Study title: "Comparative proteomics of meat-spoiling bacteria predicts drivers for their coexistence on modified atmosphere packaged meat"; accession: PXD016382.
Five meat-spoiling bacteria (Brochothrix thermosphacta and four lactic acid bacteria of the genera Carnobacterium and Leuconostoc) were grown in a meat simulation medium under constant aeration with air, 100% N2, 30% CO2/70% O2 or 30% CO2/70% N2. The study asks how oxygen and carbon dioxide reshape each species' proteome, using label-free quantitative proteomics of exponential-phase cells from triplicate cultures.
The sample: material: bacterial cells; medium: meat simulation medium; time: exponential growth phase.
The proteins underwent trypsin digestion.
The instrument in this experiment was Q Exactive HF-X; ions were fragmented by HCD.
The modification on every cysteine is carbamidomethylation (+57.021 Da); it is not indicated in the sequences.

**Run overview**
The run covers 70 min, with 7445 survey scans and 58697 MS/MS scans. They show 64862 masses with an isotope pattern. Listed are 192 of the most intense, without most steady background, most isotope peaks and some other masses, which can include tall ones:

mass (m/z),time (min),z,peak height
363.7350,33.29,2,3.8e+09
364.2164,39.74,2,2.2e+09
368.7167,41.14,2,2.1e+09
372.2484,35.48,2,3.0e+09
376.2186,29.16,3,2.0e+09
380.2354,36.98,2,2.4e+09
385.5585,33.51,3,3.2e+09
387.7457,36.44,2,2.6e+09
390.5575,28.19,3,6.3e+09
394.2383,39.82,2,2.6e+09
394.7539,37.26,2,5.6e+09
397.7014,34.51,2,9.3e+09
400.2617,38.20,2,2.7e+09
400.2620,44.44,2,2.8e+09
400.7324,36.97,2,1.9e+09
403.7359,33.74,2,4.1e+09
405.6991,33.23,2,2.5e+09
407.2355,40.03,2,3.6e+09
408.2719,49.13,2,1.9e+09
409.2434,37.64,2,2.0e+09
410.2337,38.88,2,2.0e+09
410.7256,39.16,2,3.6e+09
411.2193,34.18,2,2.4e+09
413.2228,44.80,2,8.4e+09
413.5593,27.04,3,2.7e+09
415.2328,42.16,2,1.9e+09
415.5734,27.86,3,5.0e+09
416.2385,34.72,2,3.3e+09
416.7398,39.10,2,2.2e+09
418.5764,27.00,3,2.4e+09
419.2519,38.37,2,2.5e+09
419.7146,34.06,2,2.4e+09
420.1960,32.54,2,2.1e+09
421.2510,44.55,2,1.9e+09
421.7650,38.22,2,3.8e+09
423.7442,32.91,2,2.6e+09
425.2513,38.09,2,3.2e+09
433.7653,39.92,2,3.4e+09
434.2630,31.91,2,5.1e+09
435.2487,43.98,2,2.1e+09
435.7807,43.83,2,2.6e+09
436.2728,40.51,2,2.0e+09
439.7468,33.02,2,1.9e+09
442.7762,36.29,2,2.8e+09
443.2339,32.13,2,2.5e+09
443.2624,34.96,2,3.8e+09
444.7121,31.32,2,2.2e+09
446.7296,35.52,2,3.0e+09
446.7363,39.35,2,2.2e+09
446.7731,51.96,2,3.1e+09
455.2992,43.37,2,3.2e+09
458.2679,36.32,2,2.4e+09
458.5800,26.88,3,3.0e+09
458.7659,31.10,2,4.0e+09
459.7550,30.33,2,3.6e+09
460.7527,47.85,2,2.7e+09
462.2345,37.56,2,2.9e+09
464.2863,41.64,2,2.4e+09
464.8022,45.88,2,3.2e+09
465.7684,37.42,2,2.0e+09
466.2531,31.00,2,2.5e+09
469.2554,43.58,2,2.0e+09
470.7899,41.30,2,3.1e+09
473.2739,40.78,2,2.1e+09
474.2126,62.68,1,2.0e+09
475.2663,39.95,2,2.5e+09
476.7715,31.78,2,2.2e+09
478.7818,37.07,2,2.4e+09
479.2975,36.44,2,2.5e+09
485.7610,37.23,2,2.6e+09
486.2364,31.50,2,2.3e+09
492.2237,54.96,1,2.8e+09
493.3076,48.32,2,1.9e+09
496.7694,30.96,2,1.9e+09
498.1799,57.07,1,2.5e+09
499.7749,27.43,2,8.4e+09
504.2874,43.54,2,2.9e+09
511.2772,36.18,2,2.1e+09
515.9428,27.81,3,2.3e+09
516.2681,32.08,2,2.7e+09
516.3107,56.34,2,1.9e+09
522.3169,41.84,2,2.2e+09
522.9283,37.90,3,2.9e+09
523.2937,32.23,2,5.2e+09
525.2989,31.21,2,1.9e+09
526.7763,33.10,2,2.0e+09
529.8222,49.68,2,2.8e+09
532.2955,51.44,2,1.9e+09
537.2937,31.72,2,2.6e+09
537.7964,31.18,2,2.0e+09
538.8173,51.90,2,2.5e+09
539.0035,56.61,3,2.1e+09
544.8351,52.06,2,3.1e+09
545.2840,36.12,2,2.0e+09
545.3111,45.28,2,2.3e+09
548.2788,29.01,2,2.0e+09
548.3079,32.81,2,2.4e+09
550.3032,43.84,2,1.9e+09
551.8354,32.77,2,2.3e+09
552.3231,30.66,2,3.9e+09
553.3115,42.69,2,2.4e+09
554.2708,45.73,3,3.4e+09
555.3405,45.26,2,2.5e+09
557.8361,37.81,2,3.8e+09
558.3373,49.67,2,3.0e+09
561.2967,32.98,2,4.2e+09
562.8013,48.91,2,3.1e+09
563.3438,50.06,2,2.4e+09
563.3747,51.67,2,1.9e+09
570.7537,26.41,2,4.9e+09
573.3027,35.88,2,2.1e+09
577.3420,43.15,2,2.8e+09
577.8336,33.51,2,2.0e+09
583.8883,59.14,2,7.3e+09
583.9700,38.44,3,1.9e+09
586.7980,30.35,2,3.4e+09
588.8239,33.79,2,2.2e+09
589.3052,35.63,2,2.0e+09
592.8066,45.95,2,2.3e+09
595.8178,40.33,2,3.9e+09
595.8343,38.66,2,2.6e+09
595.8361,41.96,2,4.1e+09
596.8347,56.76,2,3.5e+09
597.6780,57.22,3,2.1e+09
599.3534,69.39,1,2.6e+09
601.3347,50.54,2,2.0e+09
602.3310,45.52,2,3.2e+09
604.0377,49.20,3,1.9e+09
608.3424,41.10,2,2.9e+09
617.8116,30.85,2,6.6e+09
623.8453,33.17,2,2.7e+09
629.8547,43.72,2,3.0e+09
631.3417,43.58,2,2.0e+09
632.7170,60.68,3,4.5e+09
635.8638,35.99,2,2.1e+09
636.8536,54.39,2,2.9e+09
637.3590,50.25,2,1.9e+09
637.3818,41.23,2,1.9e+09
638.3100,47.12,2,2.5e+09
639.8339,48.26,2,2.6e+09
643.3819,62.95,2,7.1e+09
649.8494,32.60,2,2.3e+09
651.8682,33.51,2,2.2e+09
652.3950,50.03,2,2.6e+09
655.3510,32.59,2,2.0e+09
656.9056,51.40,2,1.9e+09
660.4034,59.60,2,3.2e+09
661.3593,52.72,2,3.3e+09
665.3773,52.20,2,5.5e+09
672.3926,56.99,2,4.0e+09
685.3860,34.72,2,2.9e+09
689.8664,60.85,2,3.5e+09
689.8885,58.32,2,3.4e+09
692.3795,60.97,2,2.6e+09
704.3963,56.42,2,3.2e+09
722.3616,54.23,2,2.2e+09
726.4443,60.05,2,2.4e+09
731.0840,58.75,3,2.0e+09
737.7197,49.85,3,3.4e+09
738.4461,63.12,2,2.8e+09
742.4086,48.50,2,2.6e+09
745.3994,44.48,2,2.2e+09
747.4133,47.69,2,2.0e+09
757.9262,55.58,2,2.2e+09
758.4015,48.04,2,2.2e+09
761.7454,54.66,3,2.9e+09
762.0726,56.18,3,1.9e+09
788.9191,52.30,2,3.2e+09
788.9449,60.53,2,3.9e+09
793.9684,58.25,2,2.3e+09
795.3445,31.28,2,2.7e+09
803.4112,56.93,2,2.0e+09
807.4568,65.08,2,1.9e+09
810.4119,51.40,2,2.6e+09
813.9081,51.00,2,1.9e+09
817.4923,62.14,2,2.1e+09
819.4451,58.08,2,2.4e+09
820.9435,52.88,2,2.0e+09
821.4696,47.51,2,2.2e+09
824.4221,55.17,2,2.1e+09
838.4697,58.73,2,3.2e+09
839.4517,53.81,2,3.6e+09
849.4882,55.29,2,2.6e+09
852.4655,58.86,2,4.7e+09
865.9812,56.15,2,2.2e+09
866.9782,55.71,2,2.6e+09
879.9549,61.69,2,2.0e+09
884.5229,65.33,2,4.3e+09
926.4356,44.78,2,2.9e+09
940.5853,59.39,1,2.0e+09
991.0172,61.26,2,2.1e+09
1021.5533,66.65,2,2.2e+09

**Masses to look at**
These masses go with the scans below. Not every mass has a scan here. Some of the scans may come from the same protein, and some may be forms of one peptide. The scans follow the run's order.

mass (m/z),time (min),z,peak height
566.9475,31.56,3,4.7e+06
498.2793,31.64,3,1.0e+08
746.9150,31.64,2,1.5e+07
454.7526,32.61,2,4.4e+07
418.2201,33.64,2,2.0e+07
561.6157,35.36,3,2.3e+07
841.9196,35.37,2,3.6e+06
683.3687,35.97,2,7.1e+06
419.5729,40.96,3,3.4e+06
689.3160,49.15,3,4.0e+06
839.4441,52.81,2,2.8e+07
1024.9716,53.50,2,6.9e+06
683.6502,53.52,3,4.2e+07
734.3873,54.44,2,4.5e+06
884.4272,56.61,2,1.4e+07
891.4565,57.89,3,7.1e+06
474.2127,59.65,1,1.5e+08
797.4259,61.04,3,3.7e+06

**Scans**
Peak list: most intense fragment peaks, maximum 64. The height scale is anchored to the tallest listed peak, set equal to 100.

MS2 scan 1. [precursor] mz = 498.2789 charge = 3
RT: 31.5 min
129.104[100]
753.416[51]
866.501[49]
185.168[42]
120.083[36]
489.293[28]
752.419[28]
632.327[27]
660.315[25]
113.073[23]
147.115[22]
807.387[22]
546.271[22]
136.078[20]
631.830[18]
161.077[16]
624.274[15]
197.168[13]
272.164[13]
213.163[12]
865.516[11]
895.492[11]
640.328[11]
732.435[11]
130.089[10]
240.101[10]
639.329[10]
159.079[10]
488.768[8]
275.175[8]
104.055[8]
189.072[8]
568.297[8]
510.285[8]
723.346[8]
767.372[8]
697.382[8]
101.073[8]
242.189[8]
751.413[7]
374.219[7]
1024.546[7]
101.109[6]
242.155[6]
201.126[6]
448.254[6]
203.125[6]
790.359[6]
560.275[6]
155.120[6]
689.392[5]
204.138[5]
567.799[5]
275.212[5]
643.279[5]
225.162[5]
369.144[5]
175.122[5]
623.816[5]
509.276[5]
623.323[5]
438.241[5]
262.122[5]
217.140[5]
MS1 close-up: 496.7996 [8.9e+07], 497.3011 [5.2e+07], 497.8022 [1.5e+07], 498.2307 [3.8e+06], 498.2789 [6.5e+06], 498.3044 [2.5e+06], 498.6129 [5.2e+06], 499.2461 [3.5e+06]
What each peak is:
y1+ +K	147.115
y2+ +K	275.212
y6+	732.435
y7++ +Y	448.254
y8+ +E	1024.546
y11++ +LQQ	697.382
b2+ +VL	213.163
y1-H2O+	129.104
y1-NH3+	130.089
y9-H2O++	567.799
y9-NH3++	568.297
y10-H2O++	631.830
y10-NH3++	632.327
a2+	185.168
immonium Q	101.073
immonium K	101.109
immonium Y	136.078
Peptide: VLQQEYSEQLKK
Match probability: 99%
From: Septation ring formation regulator EzrA (CNY62_09255, A0A291KI27)
Likely interfering peptide: KLLEAYGAK, charge 2, m/z 496.80; its peaks: b2+ 242.189, y3+ 275.175, y4+ 438.241, y5+ 509.276, y7+ 751.413

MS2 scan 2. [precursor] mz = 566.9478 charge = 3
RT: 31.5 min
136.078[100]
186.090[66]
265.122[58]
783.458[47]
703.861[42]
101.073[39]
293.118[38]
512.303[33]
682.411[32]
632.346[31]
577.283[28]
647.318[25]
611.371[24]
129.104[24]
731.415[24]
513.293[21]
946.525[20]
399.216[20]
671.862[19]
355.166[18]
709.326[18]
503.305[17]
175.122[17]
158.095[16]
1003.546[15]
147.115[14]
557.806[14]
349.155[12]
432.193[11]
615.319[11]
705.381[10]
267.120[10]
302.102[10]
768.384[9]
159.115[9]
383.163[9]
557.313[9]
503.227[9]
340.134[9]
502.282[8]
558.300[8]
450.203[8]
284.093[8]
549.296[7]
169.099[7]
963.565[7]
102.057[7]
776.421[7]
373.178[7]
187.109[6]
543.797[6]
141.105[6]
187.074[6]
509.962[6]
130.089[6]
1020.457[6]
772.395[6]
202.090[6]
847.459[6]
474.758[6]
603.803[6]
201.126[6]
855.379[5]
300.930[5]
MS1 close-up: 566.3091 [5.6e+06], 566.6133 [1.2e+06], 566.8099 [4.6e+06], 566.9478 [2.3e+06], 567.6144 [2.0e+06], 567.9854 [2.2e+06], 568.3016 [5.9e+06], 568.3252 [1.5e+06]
What each peak is:
y1+ +R	175.122
y5+	577.283
y6+ +K	705.381
y7+ +A	776.421
y8+ +A	847.459
y9++ +T	474.758
y11++ +EE	603.803
y12++ +S	647.318
y13++ +L	703.861
y14++ +E	768.384
b2+ +YE	293.118
y1-NH3+	158.095
y8-CH4SO+	783.458
y12-CH4SO++	615.319
y13-CH4SO++	671.862
a2+	265.122
internal ETAA	373.178
immonium E	102.057
immonium Y	136.078
Peptide: YELSEETAAKPASM[Oxidation]R
Match probability: 99%
From: Septation ring formation regulator EzrA (CNY62_09255, A0A291KI27)

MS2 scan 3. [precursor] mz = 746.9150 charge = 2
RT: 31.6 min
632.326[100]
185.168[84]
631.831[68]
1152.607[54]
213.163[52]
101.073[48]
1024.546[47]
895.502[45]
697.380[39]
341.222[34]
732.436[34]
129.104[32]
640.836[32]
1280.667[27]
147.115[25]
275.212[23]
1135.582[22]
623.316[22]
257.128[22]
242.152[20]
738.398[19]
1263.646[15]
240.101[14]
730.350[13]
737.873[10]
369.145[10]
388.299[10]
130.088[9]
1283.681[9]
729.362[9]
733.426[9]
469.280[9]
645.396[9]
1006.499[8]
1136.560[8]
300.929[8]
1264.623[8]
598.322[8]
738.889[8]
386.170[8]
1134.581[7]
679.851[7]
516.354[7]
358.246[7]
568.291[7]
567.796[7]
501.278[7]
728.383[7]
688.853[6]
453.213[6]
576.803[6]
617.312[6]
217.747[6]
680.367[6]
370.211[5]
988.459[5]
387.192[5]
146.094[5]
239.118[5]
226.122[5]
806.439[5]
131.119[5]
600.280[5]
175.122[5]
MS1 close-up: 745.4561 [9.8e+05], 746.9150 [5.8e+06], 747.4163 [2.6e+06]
Same neutral mass as scan 1, in a different charge state and at about the same time. The peaks in common include scan 1's b2+, y1+, y2+, y6+, y8+ and y11++.
What each peak is:
y1+ +K	147.115
y2+ +K	275.212
y3+ +L	388.299
y4+ +Q	516.354
y5+ +E	645.396
y6+ +S	732.436
y7+ +Y	895.502
y8+ +E	1024.546
y9+ +Q	1152.607
y9++	576.803
y10+ +Q	1280.667
y10++	640.836
y11++ +L	697.380
b2+ +VL	213.163
b3+ +Q	341.222
b4+ +Q	469.280
b5+ +E	598.322
y1-H2O+	129.104
y1-NH3+	130.088
y9-NH3+	1135.582
y9-H2O++	567.796
y9-NH3++	568.291
y10-NH3+	1263.646
y10-H2O++	631.831
y10-NH3++	632.326
a2+	185.168
parent-NH3++	738.398
internal LQ	242.152
internal QQ	257.128
internal LQQ	370.211
internal QQE	386.170
immonium Q	101.073
Peptide: VLQQEYSEQLKK
Match probability: 99%
From: Septation ring formation regulator EzrA (CNY62_09255, A0A291KI27)

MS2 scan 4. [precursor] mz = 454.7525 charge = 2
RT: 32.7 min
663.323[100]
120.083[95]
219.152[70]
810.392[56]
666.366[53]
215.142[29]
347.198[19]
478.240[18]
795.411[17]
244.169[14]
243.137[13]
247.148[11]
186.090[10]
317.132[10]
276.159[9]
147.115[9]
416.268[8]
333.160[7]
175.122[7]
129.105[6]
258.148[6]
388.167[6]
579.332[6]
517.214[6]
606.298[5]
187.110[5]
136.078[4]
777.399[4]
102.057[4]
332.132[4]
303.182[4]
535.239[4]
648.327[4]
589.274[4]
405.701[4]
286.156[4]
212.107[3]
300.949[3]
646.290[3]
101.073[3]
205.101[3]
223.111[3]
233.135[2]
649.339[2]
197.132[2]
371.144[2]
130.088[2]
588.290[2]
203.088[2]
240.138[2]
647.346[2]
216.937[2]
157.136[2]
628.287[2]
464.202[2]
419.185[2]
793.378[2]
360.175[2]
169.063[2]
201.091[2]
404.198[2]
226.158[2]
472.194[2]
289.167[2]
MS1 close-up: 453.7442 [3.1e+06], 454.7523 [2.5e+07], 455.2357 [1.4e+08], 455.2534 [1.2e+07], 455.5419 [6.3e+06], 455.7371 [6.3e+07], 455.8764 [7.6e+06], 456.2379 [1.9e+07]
What each peak is:
y1+ +R	175.122
y2+ +Q	303.182
y3+ +I	416.268
y4+ +Y	579.332
y5+ +S	666.366
y6+ +E	795.411
b2+ +LE	243.137
y2-NH3+	286.156
y5-NH3+	649.339
y6-H2O+	777.399
a2+	215.142
immonium Q	101.073
immonium E	102.057
immonium Y	136.078
Peptide: LESYIQR
Match probability: 95%
From: Septation ring formation regulator EzrA (CNY62_09255, A0A291KI27)

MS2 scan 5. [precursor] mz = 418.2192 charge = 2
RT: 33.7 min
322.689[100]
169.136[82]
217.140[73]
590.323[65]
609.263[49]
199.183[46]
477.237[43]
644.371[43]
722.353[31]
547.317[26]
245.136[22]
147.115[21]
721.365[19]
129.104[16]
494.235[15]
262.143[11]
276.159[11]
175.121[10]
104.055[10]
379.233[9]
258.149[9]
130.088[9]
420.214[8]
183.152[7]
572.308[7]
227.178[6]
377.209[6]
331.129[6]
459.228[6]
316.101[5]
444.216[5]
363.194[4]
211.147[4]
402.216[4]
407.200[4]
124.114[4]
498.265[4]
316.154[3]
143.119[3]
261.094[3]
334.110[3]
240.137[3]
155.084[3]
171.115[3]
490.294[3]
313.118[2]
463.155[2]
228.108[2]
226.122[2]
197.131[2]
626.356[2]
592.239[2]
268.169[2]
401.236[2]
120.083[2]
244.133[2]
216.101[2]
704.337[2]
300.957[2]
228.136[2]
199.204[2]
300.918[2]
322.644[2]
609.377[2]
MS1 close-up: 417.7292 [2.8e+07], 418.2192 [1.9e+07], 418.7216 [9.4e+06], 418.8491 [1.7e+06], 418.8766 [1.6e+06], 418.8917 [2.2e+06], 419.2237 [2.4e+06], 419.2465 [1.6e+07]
What each peak is:
y1+ +K	147.115
y2+ +E	276.159
y3+ +M	407.200
y4+ +S	494.235
y5+ +D	609.263
y6+ +L	722.353
b2+ +LL	227.178
y1-H2O+	129.104
y1-NH3+	130.088
y2-H2O+	258.149
y5-NH3+	592.239
y6-H2O+	704.337
a2+	199.183
internal DSM-H2O	316.101
internal LDS	316.154
internal DSM	334.110
internal DSME	463.155
immonium M	104.055
Peptide: LLDSMEK
Match probability: 90%
From: Septation ring formation regulator EzrA (CNY62_09255, A0A291KI27)

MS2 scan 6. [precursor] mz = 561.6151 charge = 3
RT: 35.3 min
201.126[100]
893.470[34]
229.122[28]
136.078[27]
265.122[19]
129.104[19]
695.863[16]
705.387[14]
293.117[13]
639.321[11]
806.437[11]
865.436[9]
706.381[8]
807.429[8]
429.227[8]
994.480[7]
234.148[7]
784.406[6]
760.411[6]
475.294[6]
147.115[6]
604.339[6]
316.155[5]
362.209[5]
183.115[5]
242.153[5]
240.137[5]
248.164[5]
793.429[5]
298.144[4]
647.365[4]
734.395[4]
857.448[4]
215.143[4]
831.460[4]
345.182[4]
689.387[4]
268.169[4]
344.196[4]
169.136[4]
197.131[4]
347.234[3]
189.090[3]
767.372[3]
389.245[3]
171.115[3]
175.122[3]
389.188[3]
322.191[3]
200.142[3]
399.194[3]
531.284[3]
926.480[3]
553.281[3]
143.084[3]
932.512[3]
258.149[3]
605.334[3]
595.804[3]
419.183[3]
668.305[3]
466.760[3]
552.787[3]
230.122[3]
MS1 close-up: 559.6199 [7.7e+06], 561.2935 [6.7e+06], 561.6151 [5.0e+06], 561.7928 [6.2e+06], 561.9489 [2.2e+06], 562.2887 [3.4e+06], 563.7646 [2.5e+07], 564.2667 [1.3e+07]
Against scan 2, the neutral mass is about 16.00 Da lighter. Shared peaks include scan 2's b2+ and y1+. Shifted by that mass, divided by the ion's charge: that scan's y6+ to 689.387, y8+ to 831.460, y9++ to 466.760, y11++ to 595.804, y12++ to 639.321.
What each peak is:
y1+ +R	175.122
y6+	689.387
y8+ +AA	831.460
y9+ +T	932.512
y9++	466.760
y10++ +E	531.284
y11++ +E	595.804
y12++ +S	639.321
y13++ +L	695.863
b2+ +YE	293.117
a2+	265.122
immonium Y	136.078
Peptide: YELSEETAAKPASMR
Match probability: 99%
From: Septation ring formation regulator EzrA (CNY62_09255, A0A291KI27)
Likely interfering peptide: DLSTTEIQSK, charge 2, m/z 561.30; its peaks: y1+ 147.115, b2+ 229.122, y2+ 234.148, b3+ 316.155, y3+ 362.209, y4+ 475.294, y5+ 604.339, y6+ 705.387, y7+ 806.437, y8+ 893.470

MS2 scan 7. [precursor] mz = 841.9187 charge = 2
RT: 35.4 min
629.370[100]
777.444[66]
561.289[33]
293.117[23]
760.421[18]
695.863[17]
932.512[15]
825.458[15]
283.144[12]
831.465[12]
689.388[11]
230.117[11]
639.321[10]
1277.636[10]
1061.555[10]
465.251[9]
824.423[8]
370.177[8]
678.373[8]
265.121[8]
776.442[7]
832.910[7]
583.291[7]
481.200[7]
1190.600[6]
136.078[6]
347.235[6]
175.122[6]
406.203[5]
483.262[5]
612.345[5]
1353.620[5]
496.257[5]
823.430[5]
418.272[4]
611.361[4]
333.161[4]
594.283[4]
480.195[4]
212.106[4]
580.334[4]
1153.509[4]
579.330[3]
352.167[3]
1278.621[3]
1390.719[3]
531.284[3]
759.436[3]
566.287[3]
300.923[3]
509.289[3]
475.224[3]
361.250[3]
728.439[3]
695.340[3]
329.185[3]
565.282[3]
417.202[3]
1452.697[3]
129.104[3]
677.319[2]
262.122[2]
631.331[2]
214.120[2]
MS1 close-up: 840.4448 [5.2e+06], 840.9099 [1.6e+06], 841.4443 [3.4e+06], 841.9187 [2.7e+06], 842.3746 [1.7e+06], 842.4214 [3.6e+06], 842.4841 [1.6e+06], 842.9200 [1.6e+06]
The same neutral mass as scan 6, at another charge and at about the same time. Recurring here: that scan's b2+, y1+, y6+, y8+, y9+, y10++, y12++ and y13++.
What each peak is:
y1+ +R	175.122
y5+	561.289
y6+ +K	689.388
y7+ +A	760.421
y8+ +A	831.465
y9+ +T	932.512
y10+ +E	1061.555
y10++	531.284
y11+ +E	1190.600
y12+ +S	1277.636
y12++	639.321
y13+ +L	1390.719
y13++	695.863
b2+ +YE	293.117
b3+ +L	406.203
b4-H2O+	475.224
a2+	265.121
parent-H2O++	832.910
immonium Y	136.078
Peptide: YELSEETAAKPASMR
Match probability: 99%
From: Septation ring formation regulator EzrA (CNY62_09255, A0A291KI27)

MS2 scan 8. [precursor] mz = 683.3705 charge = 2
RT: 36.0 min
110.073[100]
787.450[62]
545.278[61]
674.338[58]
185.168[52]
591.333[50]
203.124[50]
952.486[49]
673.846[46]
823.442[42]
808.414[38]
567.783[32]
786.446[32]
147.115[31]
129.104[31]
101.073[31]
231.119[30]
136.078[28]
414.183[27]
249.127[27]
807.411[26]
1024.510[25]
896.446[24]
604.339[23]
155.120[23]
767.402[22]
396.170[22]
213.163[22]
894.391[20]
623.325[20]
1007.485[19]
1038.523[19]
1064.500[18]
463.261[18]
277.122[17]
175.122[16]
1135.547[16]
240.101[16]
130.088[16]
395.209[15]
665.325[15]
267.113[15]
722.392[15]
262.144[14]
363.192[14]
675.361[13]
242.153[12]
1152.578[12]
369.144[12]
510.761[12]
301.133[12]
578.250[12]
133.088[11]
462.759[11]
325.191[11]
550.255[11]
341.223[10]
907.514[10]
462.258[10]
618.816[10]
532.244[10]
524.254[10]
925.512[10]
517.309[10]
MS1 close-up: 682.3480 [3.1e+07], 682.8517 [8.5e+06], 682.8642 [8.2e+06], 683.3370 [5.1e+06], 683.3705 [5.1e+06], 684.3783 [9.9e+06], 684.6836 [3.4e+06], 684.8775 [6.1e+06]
What each peak is:
y1+ +K	147.115
y4+ +EQL	517.309
y5+ +S	604.339
y6+ +Y	767.402
y7+ +E	896.446
y8+ +Q	1024.510
y9+ +Q	1152.578
b2+ +VL	213.163
b3+ +Q	341.223
y1-H2O+	129.104
y1-NH3+	130.088
y8-NH3+	1007.485
y9-NH3+	1135.547
y9-H2O++	567.783
a2+	185.168
immonium Q	101.073
immonium Y	136.078
Peptide: VLQQEYSEQLK via the M+1 peak
Match probability: 99%
From: Septation ring formation regulator EzrA (CNY62_09255, A0A291KI27)

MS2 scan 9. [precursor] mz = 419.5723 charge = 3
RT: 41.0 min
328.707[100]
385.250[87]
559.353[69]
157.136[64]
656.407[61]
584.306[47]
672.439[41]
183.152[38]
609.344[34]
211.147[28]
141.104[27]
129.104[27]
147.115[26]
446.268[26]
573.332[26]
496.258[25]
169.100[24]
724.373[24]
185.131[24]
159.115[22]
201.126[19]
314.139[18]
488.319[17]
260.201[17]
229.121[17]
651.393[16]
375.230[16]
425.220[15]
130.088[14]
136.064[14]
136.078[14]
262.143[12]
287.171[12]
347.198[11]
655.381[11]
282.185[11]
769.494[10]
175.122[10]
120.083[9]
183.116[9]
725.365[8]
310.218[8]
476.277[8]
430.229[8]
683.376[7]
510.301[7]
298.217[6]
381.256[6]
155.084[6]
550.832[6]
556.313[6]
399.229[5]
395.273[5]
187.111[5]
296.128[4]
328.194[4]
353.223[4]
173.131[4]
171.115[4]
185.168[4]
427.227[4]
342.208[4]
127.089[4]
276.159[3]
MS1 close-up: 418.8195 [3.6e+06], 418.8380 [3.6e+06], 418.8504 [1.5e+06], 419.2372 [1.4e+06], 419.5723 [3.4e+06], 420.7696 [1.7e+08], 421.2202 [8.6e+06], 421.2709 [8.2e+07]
What each peak is:
y1+ +K	147.115
y2+ +L	260.201
y3+ +D	375.230
y4+ +T	476.277
y5+ +P	573.332
y5++	287.171
b3+ +CRI	430.229
b5+ +PG	584.306
b6+ +V	683.376
y1-H2O+	129.104
y1-NH3+	130.088
y6-NH3+	655.381
y6-NH3++	328.194
a5+	556.313
Peptide: CRIPGVPTDLK via the M+1 peak
Match probability: 90%
From: Septation ring formation regulator EzrA (CNY62_09255, A0A291KI27)

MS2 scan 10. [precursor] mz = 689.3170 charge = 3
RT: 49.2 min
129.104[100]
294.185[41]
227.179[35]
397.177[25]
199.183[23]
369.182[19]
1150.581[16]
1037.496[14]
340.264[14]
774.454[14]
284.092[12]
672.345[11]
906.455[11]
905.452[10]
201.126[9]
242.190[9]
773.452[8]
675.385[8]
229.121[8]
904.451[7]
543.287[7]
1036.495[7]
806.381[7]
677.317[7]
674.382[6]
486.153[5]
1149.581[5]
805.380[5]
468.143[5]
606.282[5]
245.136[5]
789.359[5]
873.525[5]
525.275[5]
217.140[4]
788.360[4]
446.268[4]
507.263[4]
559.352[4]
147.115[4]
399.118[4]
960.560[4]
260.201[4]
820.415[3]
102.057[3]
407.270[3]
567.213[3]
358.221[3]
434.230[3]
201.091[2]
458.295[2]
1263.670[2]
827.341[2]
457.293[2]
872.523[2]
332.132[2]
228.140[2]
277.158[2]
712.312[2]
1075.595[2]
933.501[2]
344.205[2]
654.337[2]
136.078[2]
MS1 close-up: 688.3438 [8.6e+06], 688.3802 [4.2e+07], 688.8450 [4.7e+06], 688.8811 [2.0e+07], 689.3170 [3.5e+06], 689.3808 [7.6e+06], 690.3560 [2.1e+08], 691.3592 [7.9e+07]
What each peak is:
y5+	712.312
y6+ +D	827.341
b2+ +VE	229.121
a2+	201.126
Peptide: VEELLHEMEQDNEM[Oxidation]FR via the M+1 peak
Match probability: 40%
From: Septation ring formation regulator EzrA (CNY62_09255, A0A291KI27), if the peptide is right

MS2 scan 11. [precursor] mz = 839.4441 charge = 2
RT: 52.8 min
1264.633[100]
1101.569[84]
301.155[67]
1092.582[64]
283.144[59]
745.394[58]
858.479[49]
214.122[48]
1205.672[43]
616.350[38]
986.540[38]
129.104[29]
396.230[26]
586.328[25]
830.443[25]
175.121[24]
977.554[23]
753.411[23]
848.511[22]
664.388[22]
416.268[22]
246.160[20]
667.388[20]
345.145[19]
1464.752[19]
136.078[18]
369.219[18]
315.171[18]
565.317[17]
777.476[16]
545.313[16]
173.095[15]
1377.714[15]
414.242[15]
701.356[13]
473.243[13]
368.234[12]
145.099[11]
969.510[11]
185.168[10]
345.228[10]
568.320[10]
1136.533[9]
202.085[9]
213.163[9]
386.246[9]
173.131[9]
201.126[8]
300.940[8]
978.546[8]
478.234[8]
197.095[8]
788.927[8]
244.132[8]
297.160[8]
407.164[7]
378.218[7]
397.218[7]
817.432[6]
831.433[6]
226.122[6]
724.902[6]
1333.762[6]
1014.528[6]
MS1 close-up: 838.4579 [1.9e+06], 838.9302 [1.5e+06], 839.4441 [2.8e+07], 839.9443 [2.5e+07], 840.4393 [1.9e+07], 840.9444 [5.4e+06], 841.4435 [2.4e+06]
What each peak is:
y1+ +R	175.121
y2+ +A	246.160
y3+ +V	345.228
y4+ +A	416.268
y5+ +E	545.313
y6+ +A	616.350
y7+ +E	745.394
y8+ +L	858.479
y9+ +Q	986.540
y10+ +D	1101.569
y11+ +Y	1264.633
y12+ +L	1377.714
y13+ +S	1464.752
b2+ +VN	214.122
b3+ +S	301.155
b4+ +L	414.242
y9-NH3+	969.510
b2-NH3+	197.095
b3-H2O+	283.144
b4-H2O+	396.230
b4-NH3+	397.218
a4+	386.246
internal SL-CO	173.131
internal SL	201.126
internal NS	202.085
internal NSL-H2O	297.160
internal NSL	315.171
internal YDQ	407.164
internal NSLY	478.234
immonium Y	136.078
Peptide: VNSLYDQLEAEAVAR
Match probability: 90%
From: Septation ring formation regulator EzrA (CNY62_09255, A0A291KI27)

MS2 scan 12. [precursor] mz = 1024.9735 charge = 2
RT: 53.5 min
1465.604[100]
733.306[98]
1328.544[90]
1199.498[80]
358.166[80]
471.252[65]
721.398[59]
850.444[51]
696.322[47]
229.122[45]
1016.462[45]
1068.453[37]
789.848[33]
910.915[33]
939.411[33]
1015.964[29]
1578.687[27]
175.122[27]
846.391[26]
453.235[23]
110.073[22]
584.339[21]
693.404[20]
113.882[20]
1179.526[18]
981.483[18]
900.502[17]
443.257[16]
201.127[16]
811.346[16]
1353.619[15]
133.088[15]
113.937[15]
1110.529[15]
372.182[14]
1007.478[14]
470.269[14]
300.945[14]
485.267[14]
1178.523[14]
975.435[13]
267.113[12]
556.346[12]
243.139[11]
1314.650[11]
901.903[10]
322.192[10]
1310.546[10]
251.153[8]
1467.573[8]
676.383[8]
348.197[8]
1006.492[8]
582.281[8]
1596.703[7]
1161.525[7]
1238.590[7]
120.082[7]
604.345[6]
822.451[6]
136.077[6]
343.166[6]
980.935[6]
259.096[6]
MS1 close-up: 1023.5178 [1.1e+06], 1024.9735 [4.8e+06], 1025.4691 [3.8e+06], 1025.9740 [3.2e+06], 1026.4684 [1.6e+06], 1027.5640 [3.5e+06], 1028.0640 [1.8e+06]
What each peak is:
y1+ +R	175.122
y2+ +F	322.192
y3+ +M	453.235
y4+ +E	582.281
y5+ +N	696.322
y6+ +D	811.346
y7+ +Q	939.411
y8+ +E	1068.453
y9+ +M	1199.498
y10+ +E	1328.544
y11+ +H	1465.604
y11++	733.306
y12+ +L	1578.687
y12++	789.848
y13++ +L	846.391
y14++ +E	910.915
y15++ +E	975.435
b2+ +VE	229.122
b3+ +E	358.166
b4+ +L	471.252
b5+ +L	584.339
b6+ +H	721.398
b7+ +E	850.444
b8+ +M	981.483
b9+ +E	1110.529
b10+ +Q	1238.590
b11+ +D	1353.619
b13+ +NE	1596.703
y14-H2O++	901.903
a2+	201.127
a4+	443.257
a5+	556.346
a6+	693.404
a7+	822.451
parent-H2O++	1015.964
parent-NH3++	1016.462
internal EL	243.139
internal LH	251.153
internal EE	259.096
internal HE	267.113
internal EEL	372.182
internal EELL	485.267
immonium H	110.073
immonium F	120.082
Peptide: VEELLHEMEQDNEMFR
Match probability: 99%
From: Septation ring formation regulator EzrA (CNY62_09255, A0A291KI27)

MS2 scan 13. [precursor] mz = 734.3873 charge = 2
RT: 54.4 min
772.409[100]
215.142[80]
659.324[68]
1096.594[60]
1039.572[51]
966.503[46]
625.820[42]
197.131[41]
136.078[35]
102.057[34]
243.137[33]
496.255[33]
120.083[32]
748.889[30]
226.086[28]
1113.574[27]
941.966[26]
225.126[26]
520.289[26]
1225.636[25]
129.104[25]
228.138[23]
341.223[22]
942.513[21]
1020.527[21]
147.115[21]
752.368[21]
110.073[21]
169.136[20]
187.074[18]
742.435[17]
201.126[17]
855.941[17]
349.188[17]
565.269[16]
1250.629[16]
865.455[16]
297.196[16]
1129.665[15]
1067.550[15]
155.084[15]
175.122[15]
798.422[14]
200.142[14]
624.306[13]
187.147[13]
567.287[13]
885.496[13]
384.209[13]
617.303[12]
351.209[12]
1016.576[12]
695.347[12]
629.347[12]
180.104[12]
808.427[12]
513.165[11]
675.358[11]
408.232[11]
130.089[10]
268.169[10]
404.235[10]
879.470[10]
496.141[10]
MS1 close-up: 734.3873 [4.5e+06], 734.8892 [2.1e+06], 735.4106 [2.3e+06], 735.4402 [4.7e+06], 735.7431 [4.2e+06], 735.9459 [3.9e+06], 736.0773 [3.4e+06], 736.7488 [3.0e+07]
What each peak is:
y1+ +R	175.122
y3+ +SS	349.188
y4+ +F	496.255
y5+ +Y	659.324
y6+ +I	772.409
y7+ +I	885.496
y8+ +G	942.513
y9+ +P	1039.572
y9++	520.289
y10+ +G	1096.594
y11+ +E	1225.636
b2+ +EL	243.137
b2-H2O+	225.126
b6-H2O+	565.269
a1+	102.057
a2+	215.142
internal GP	155.084
internal EG	187.074
internal PGI	268.169
immonium F	120.083
immonium Y	136.078
Peptide: ELEGPGIIYFSSR
Match probability: 99%
From: ATP-dependent DNA helicase RecQ (BTBSAS_110092, A0A1D2LUS6)

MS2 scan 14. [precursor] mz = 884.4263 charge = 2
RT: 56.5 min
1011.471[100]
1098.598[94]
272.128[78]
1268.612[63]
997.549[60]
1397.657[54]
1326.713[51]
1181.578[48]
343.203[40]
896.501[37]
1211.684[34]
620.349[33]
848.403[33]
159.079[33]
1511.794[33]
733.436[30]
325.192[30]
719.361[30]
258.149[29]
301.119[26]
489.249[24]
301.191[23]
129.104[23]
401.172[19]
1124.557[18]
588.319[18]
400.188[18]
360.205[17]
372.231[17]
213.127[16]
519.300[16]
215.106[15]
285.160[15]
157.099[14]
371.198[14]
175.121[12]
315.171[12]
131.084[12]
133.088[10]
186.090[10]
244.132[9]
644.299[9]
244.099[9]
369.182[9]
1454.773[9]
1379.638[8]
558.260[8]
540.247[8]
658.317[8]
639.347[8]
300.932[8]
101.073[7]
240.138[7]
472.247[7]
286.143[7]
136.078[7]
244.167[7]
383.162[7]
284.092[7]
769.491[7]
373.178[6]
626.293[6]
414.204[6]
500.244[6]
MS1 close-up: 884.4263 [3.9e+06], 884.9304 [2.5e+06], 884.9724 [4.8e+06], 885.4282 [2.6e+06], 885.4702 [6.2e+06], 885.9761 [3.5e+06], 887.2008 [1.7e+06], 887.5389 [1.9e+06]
What each peak is:
y1+ +R	175.121
y3+ +NA	360.205
y4+ +E	489.249
y5+ +V	588.319
y6+ +M	719.361
y7+ +E	848.403
y8+ +Y	1011.471
y9+ +I	1124.557
y10+ +G	1181.578
y11+ +S	1268.612
y12+ +E	1397.657
b2+ +VD	215.106
b3+ +G	272.128
b4+ +V	371.198
b5+ +E	500.244
b7+ +SG	644.299
y11-NH3++	626.293
y12-H2O+	1379.638
a3+	244.132
a4+	343.203
a5+	472.247
internal GVE	286.143
internal GVES	373.178
internal DGVE	401.172
internal VENA	414.204
immonium Y	136.078
Peptide: VDGVESGIYEMVENAR
Match probability: 99%
From: Septation ring formation regulator EzrA (CNY62_09255, A0A291KI27)
Likely interfering peptide: SAVGQDLTTYITFAGPK, charge 2, m/z 884.97; its peaks: b2+ 159.079, y2+ 244.167, b3+ 258.149, y3+ 301.191, b4+ 315.171, y4+ 372.231, y5+ 519.300, b6+ 558.260, y6+ 620.349, y7+ 733.436, y8+ 896.501, y9+ 997.549, y10+ 1098.598, y11+ 1211.684, y12+ 1326.713, y13+ 1454.773, y14+ 1511.794

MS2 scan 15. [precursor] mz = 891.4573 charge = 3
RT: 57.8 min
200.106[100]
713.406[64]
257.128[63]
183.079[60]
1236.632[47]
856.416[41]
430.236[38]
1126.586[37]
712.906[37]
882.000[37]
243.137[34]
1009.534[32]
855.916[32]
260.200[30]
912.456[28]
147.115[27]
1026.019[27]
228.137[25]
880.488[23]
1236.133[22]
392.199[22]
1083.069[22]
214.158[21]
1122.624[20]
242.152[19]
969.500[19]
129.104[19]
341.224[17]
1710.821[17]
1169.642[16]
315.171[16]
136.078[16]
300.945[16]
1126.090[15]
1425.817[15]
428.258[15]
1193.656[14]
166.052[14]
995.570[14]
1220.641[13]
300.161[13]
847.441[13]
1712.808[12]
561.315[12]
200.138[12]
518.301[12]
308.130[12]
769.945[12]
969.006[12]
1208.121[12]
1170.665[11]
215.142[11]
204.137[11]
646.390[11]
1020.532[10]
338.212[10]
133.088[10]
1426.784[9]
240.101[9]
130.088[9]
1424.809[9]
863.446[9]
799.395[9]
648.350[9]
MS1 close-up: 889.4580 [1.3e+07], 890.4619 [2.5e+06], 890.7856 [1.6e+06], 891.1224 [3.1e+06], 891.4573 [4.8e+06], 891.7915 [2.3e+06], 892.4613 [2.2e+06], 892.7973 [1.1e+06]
What each peak is:
y1+ +K	147.115
y2+ +L	260.200
y5+ +KEE	646.390
y7+ +SF	880.488
y8+ +E	1009.534
y9+ +I	1122.624
y10+ +A	1193.656
y14+	1710.821
y14++	855.916
y15++ +I	912.456
y16++ +L	969.006
y17++ +N	1026.019
y19++ +SL	1126.090
y21++ +GY	1236.133
b2+ +AQ	200.106
b3+ +G	257.128
b8+	847.441
y1-H2O+	129.104
y1-NH3+	130.088
b2-NH3+	183.079
b3-NH3+	240.101
internal IE-CO	215.142
internal LN	228.137
internal IE	243.137
internal GYS	308.130
internal SLN	315.171
internal LNL	341.224
internal SLNL	428.258
immonium Y	136.078
y14++ 13C	856.416
y16++ 13C	969.500
y19++ 13C	1126.586
y21++ 13C	1236.632
Peptide: AQGYSLNLINCDQAIESFKEELK via the M+2 peak
Match probability: 99%
From: Septation ring formation regulator EzrA (CNY62_09255, A0A291KI27)

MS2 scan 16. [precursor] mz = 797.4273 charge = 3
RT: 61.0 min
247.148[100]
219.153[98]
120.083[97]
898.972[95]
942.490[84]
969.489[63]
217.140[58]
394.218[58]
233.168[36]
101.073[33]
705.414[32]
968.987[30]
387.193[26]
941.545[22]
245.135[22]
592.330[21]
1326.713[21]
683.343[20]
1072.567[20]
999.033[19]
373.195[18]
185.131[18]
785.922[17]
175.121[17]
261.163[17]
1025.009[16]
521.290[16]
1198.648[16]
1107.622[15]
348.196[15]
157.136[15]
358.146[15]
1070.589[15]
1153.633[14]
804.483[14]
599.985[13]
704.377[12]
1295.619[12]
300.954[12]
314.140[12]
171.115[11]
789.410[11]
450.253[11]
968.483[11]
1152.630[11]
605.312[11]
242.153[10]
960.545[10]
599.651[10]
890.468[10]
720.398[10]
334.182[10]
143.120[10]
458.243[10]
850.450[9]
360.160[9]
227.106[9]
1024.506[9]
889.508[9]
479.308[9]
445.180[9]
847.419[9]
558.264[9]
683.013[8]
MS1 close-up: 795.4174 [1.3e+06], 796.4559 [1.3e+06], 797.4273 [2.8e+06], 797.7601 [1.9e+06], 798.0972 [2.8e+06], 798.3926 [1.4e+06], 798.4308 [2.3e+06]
What each peak is:
y1+ +R	175.121
y3+ +FQ	450.253
y4+ +A	521.290
y5+ +A	592.330
y6+ +L	705.414
y7+ +V	804.483
y8+ +H	941.545
y9+ +E	1070.589
y10+ +Q	1198.648
y11+ +Q	1326.713
y12++ +I	720.398
y13++ +M	785.922
y14++ +E	850.450
y15++ +P	898.972
y16++ +S	942.490
y17++ +I	999.033
y18++ +F	1072.567
b2+ +FV	247.148
b3+ +F	394.218
a2+	219.153
internal LA-CO	157.136
internal LA	185.131
internal MI-CO	217.140
internal PE	227.106
internal FI-CO	233.168
internal IQ	242.153
internal MI	245.135
internal FI	261.163
internal SPE	314.140
internal FIS	348.196
internal PEM	358.146
internal MIQ	373.195
internal SPEM	445.180
immonium Q	101.073
immonium F	120.083
Peptide: FVFISPEMIQQEHVLAAFQR
Match probability: 99%
From: ATP-dependent DNA helicase RecQ (BTBSAS_110092, A0A1D2LUS6)

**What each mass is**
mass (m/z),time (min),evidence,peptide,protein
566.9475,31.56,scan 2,YELSEETAAKPASM[Oxidation]R,Septation ring formation regulator EzrA (A0A291KI27)
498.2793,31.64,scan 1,VLQQEYSEQLKK,Septation ring formation regulator EzrA (A0A291KI27)
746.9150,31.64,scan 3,VLQQEYSEQLKK,Septation ring formation regulator EzrA (A0A291KI27)
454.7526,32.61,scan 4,LESYIQR,Septation ring formation regulator EzrA (A0A291KI27)
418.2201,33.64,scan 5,LLDSMEK,Septation ring formation regulator EzrA (A0A291KI27)
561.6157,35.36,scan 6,YELSEETAAKPASMR,Septation ring formation regulator EzrA (A0A291KI27)
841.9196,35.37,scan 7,YELSEETAAKPASMR,Septation ring formation regulator EzrA (A0A291KI27)
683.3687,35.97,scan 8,VLQQEYSEQLK via the M+1 peak,Septation ring formation regulator EzrA (A0A291KI27)
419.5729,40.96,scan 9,CRIPGVPTDLK via the M+1 peak,Septation ring formation regulator EzrA (A0A291KI27)
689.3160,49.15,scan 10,VEELLHEMEQDNEM[Oxidation]FR via the M+1 peak (only a guess),"Septation ring formation regulator EzrA (A0A291KI27), if the peptide is right"
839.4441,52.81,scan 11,VNSLYDQLEAEAVAR,Septation ring formation regulator EzrA (A0A291KI27)
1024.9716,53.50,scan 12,VEELLHEMEQDNEMFR,Septation ring formation regulator EzrA (A0A291KI27)
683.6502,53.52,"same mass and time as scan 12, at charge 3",VEELLHEMEQDNEMFR,Septation ring formation regulator EzrA (A0A291KI27)
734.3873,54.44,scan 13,ELEGPGIIYFSSR,ATP-dependent DNA helicase RecQ (A0A1D2LUS6)
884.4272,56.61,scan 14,VDGVESGIYEMVENAR,Septation ring formation regulator EzrA (A0A291KI27)
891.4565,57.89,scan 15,AQGYSLNLINCDQAIESFKEELK via the M+2 peak,Septation ring formation regulator EzrA (A0A291KI27)
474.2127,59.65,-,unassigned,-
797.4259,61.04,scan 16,FVFISPEMIQQEHVLAAFQR,ATP-dependent DNA helicase RecQ (A0A1D2LUS6)

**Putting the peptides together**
- Scans 1, 2, 3, 4, 5, 6, 7, 8, 9, 11, 12, 14 and 15: 10 peptides of Septation ring formation regulator EzrA (CNY62_09255, A0A291KI27). These scans cover residues 97-112, 126-132, 257-279, 304-318, 353-367, 410-421, 443-460 and 498-513 of its 582 residues. Scan 10 may belong here too.
- Scans 13 and 16: 2 peptides of ATP-dependent DNA helicase RecQ (BTBSAS_110092, A0A1D2LUS6). These scans cover residues 106-125 and 224-236 of its 476 residues.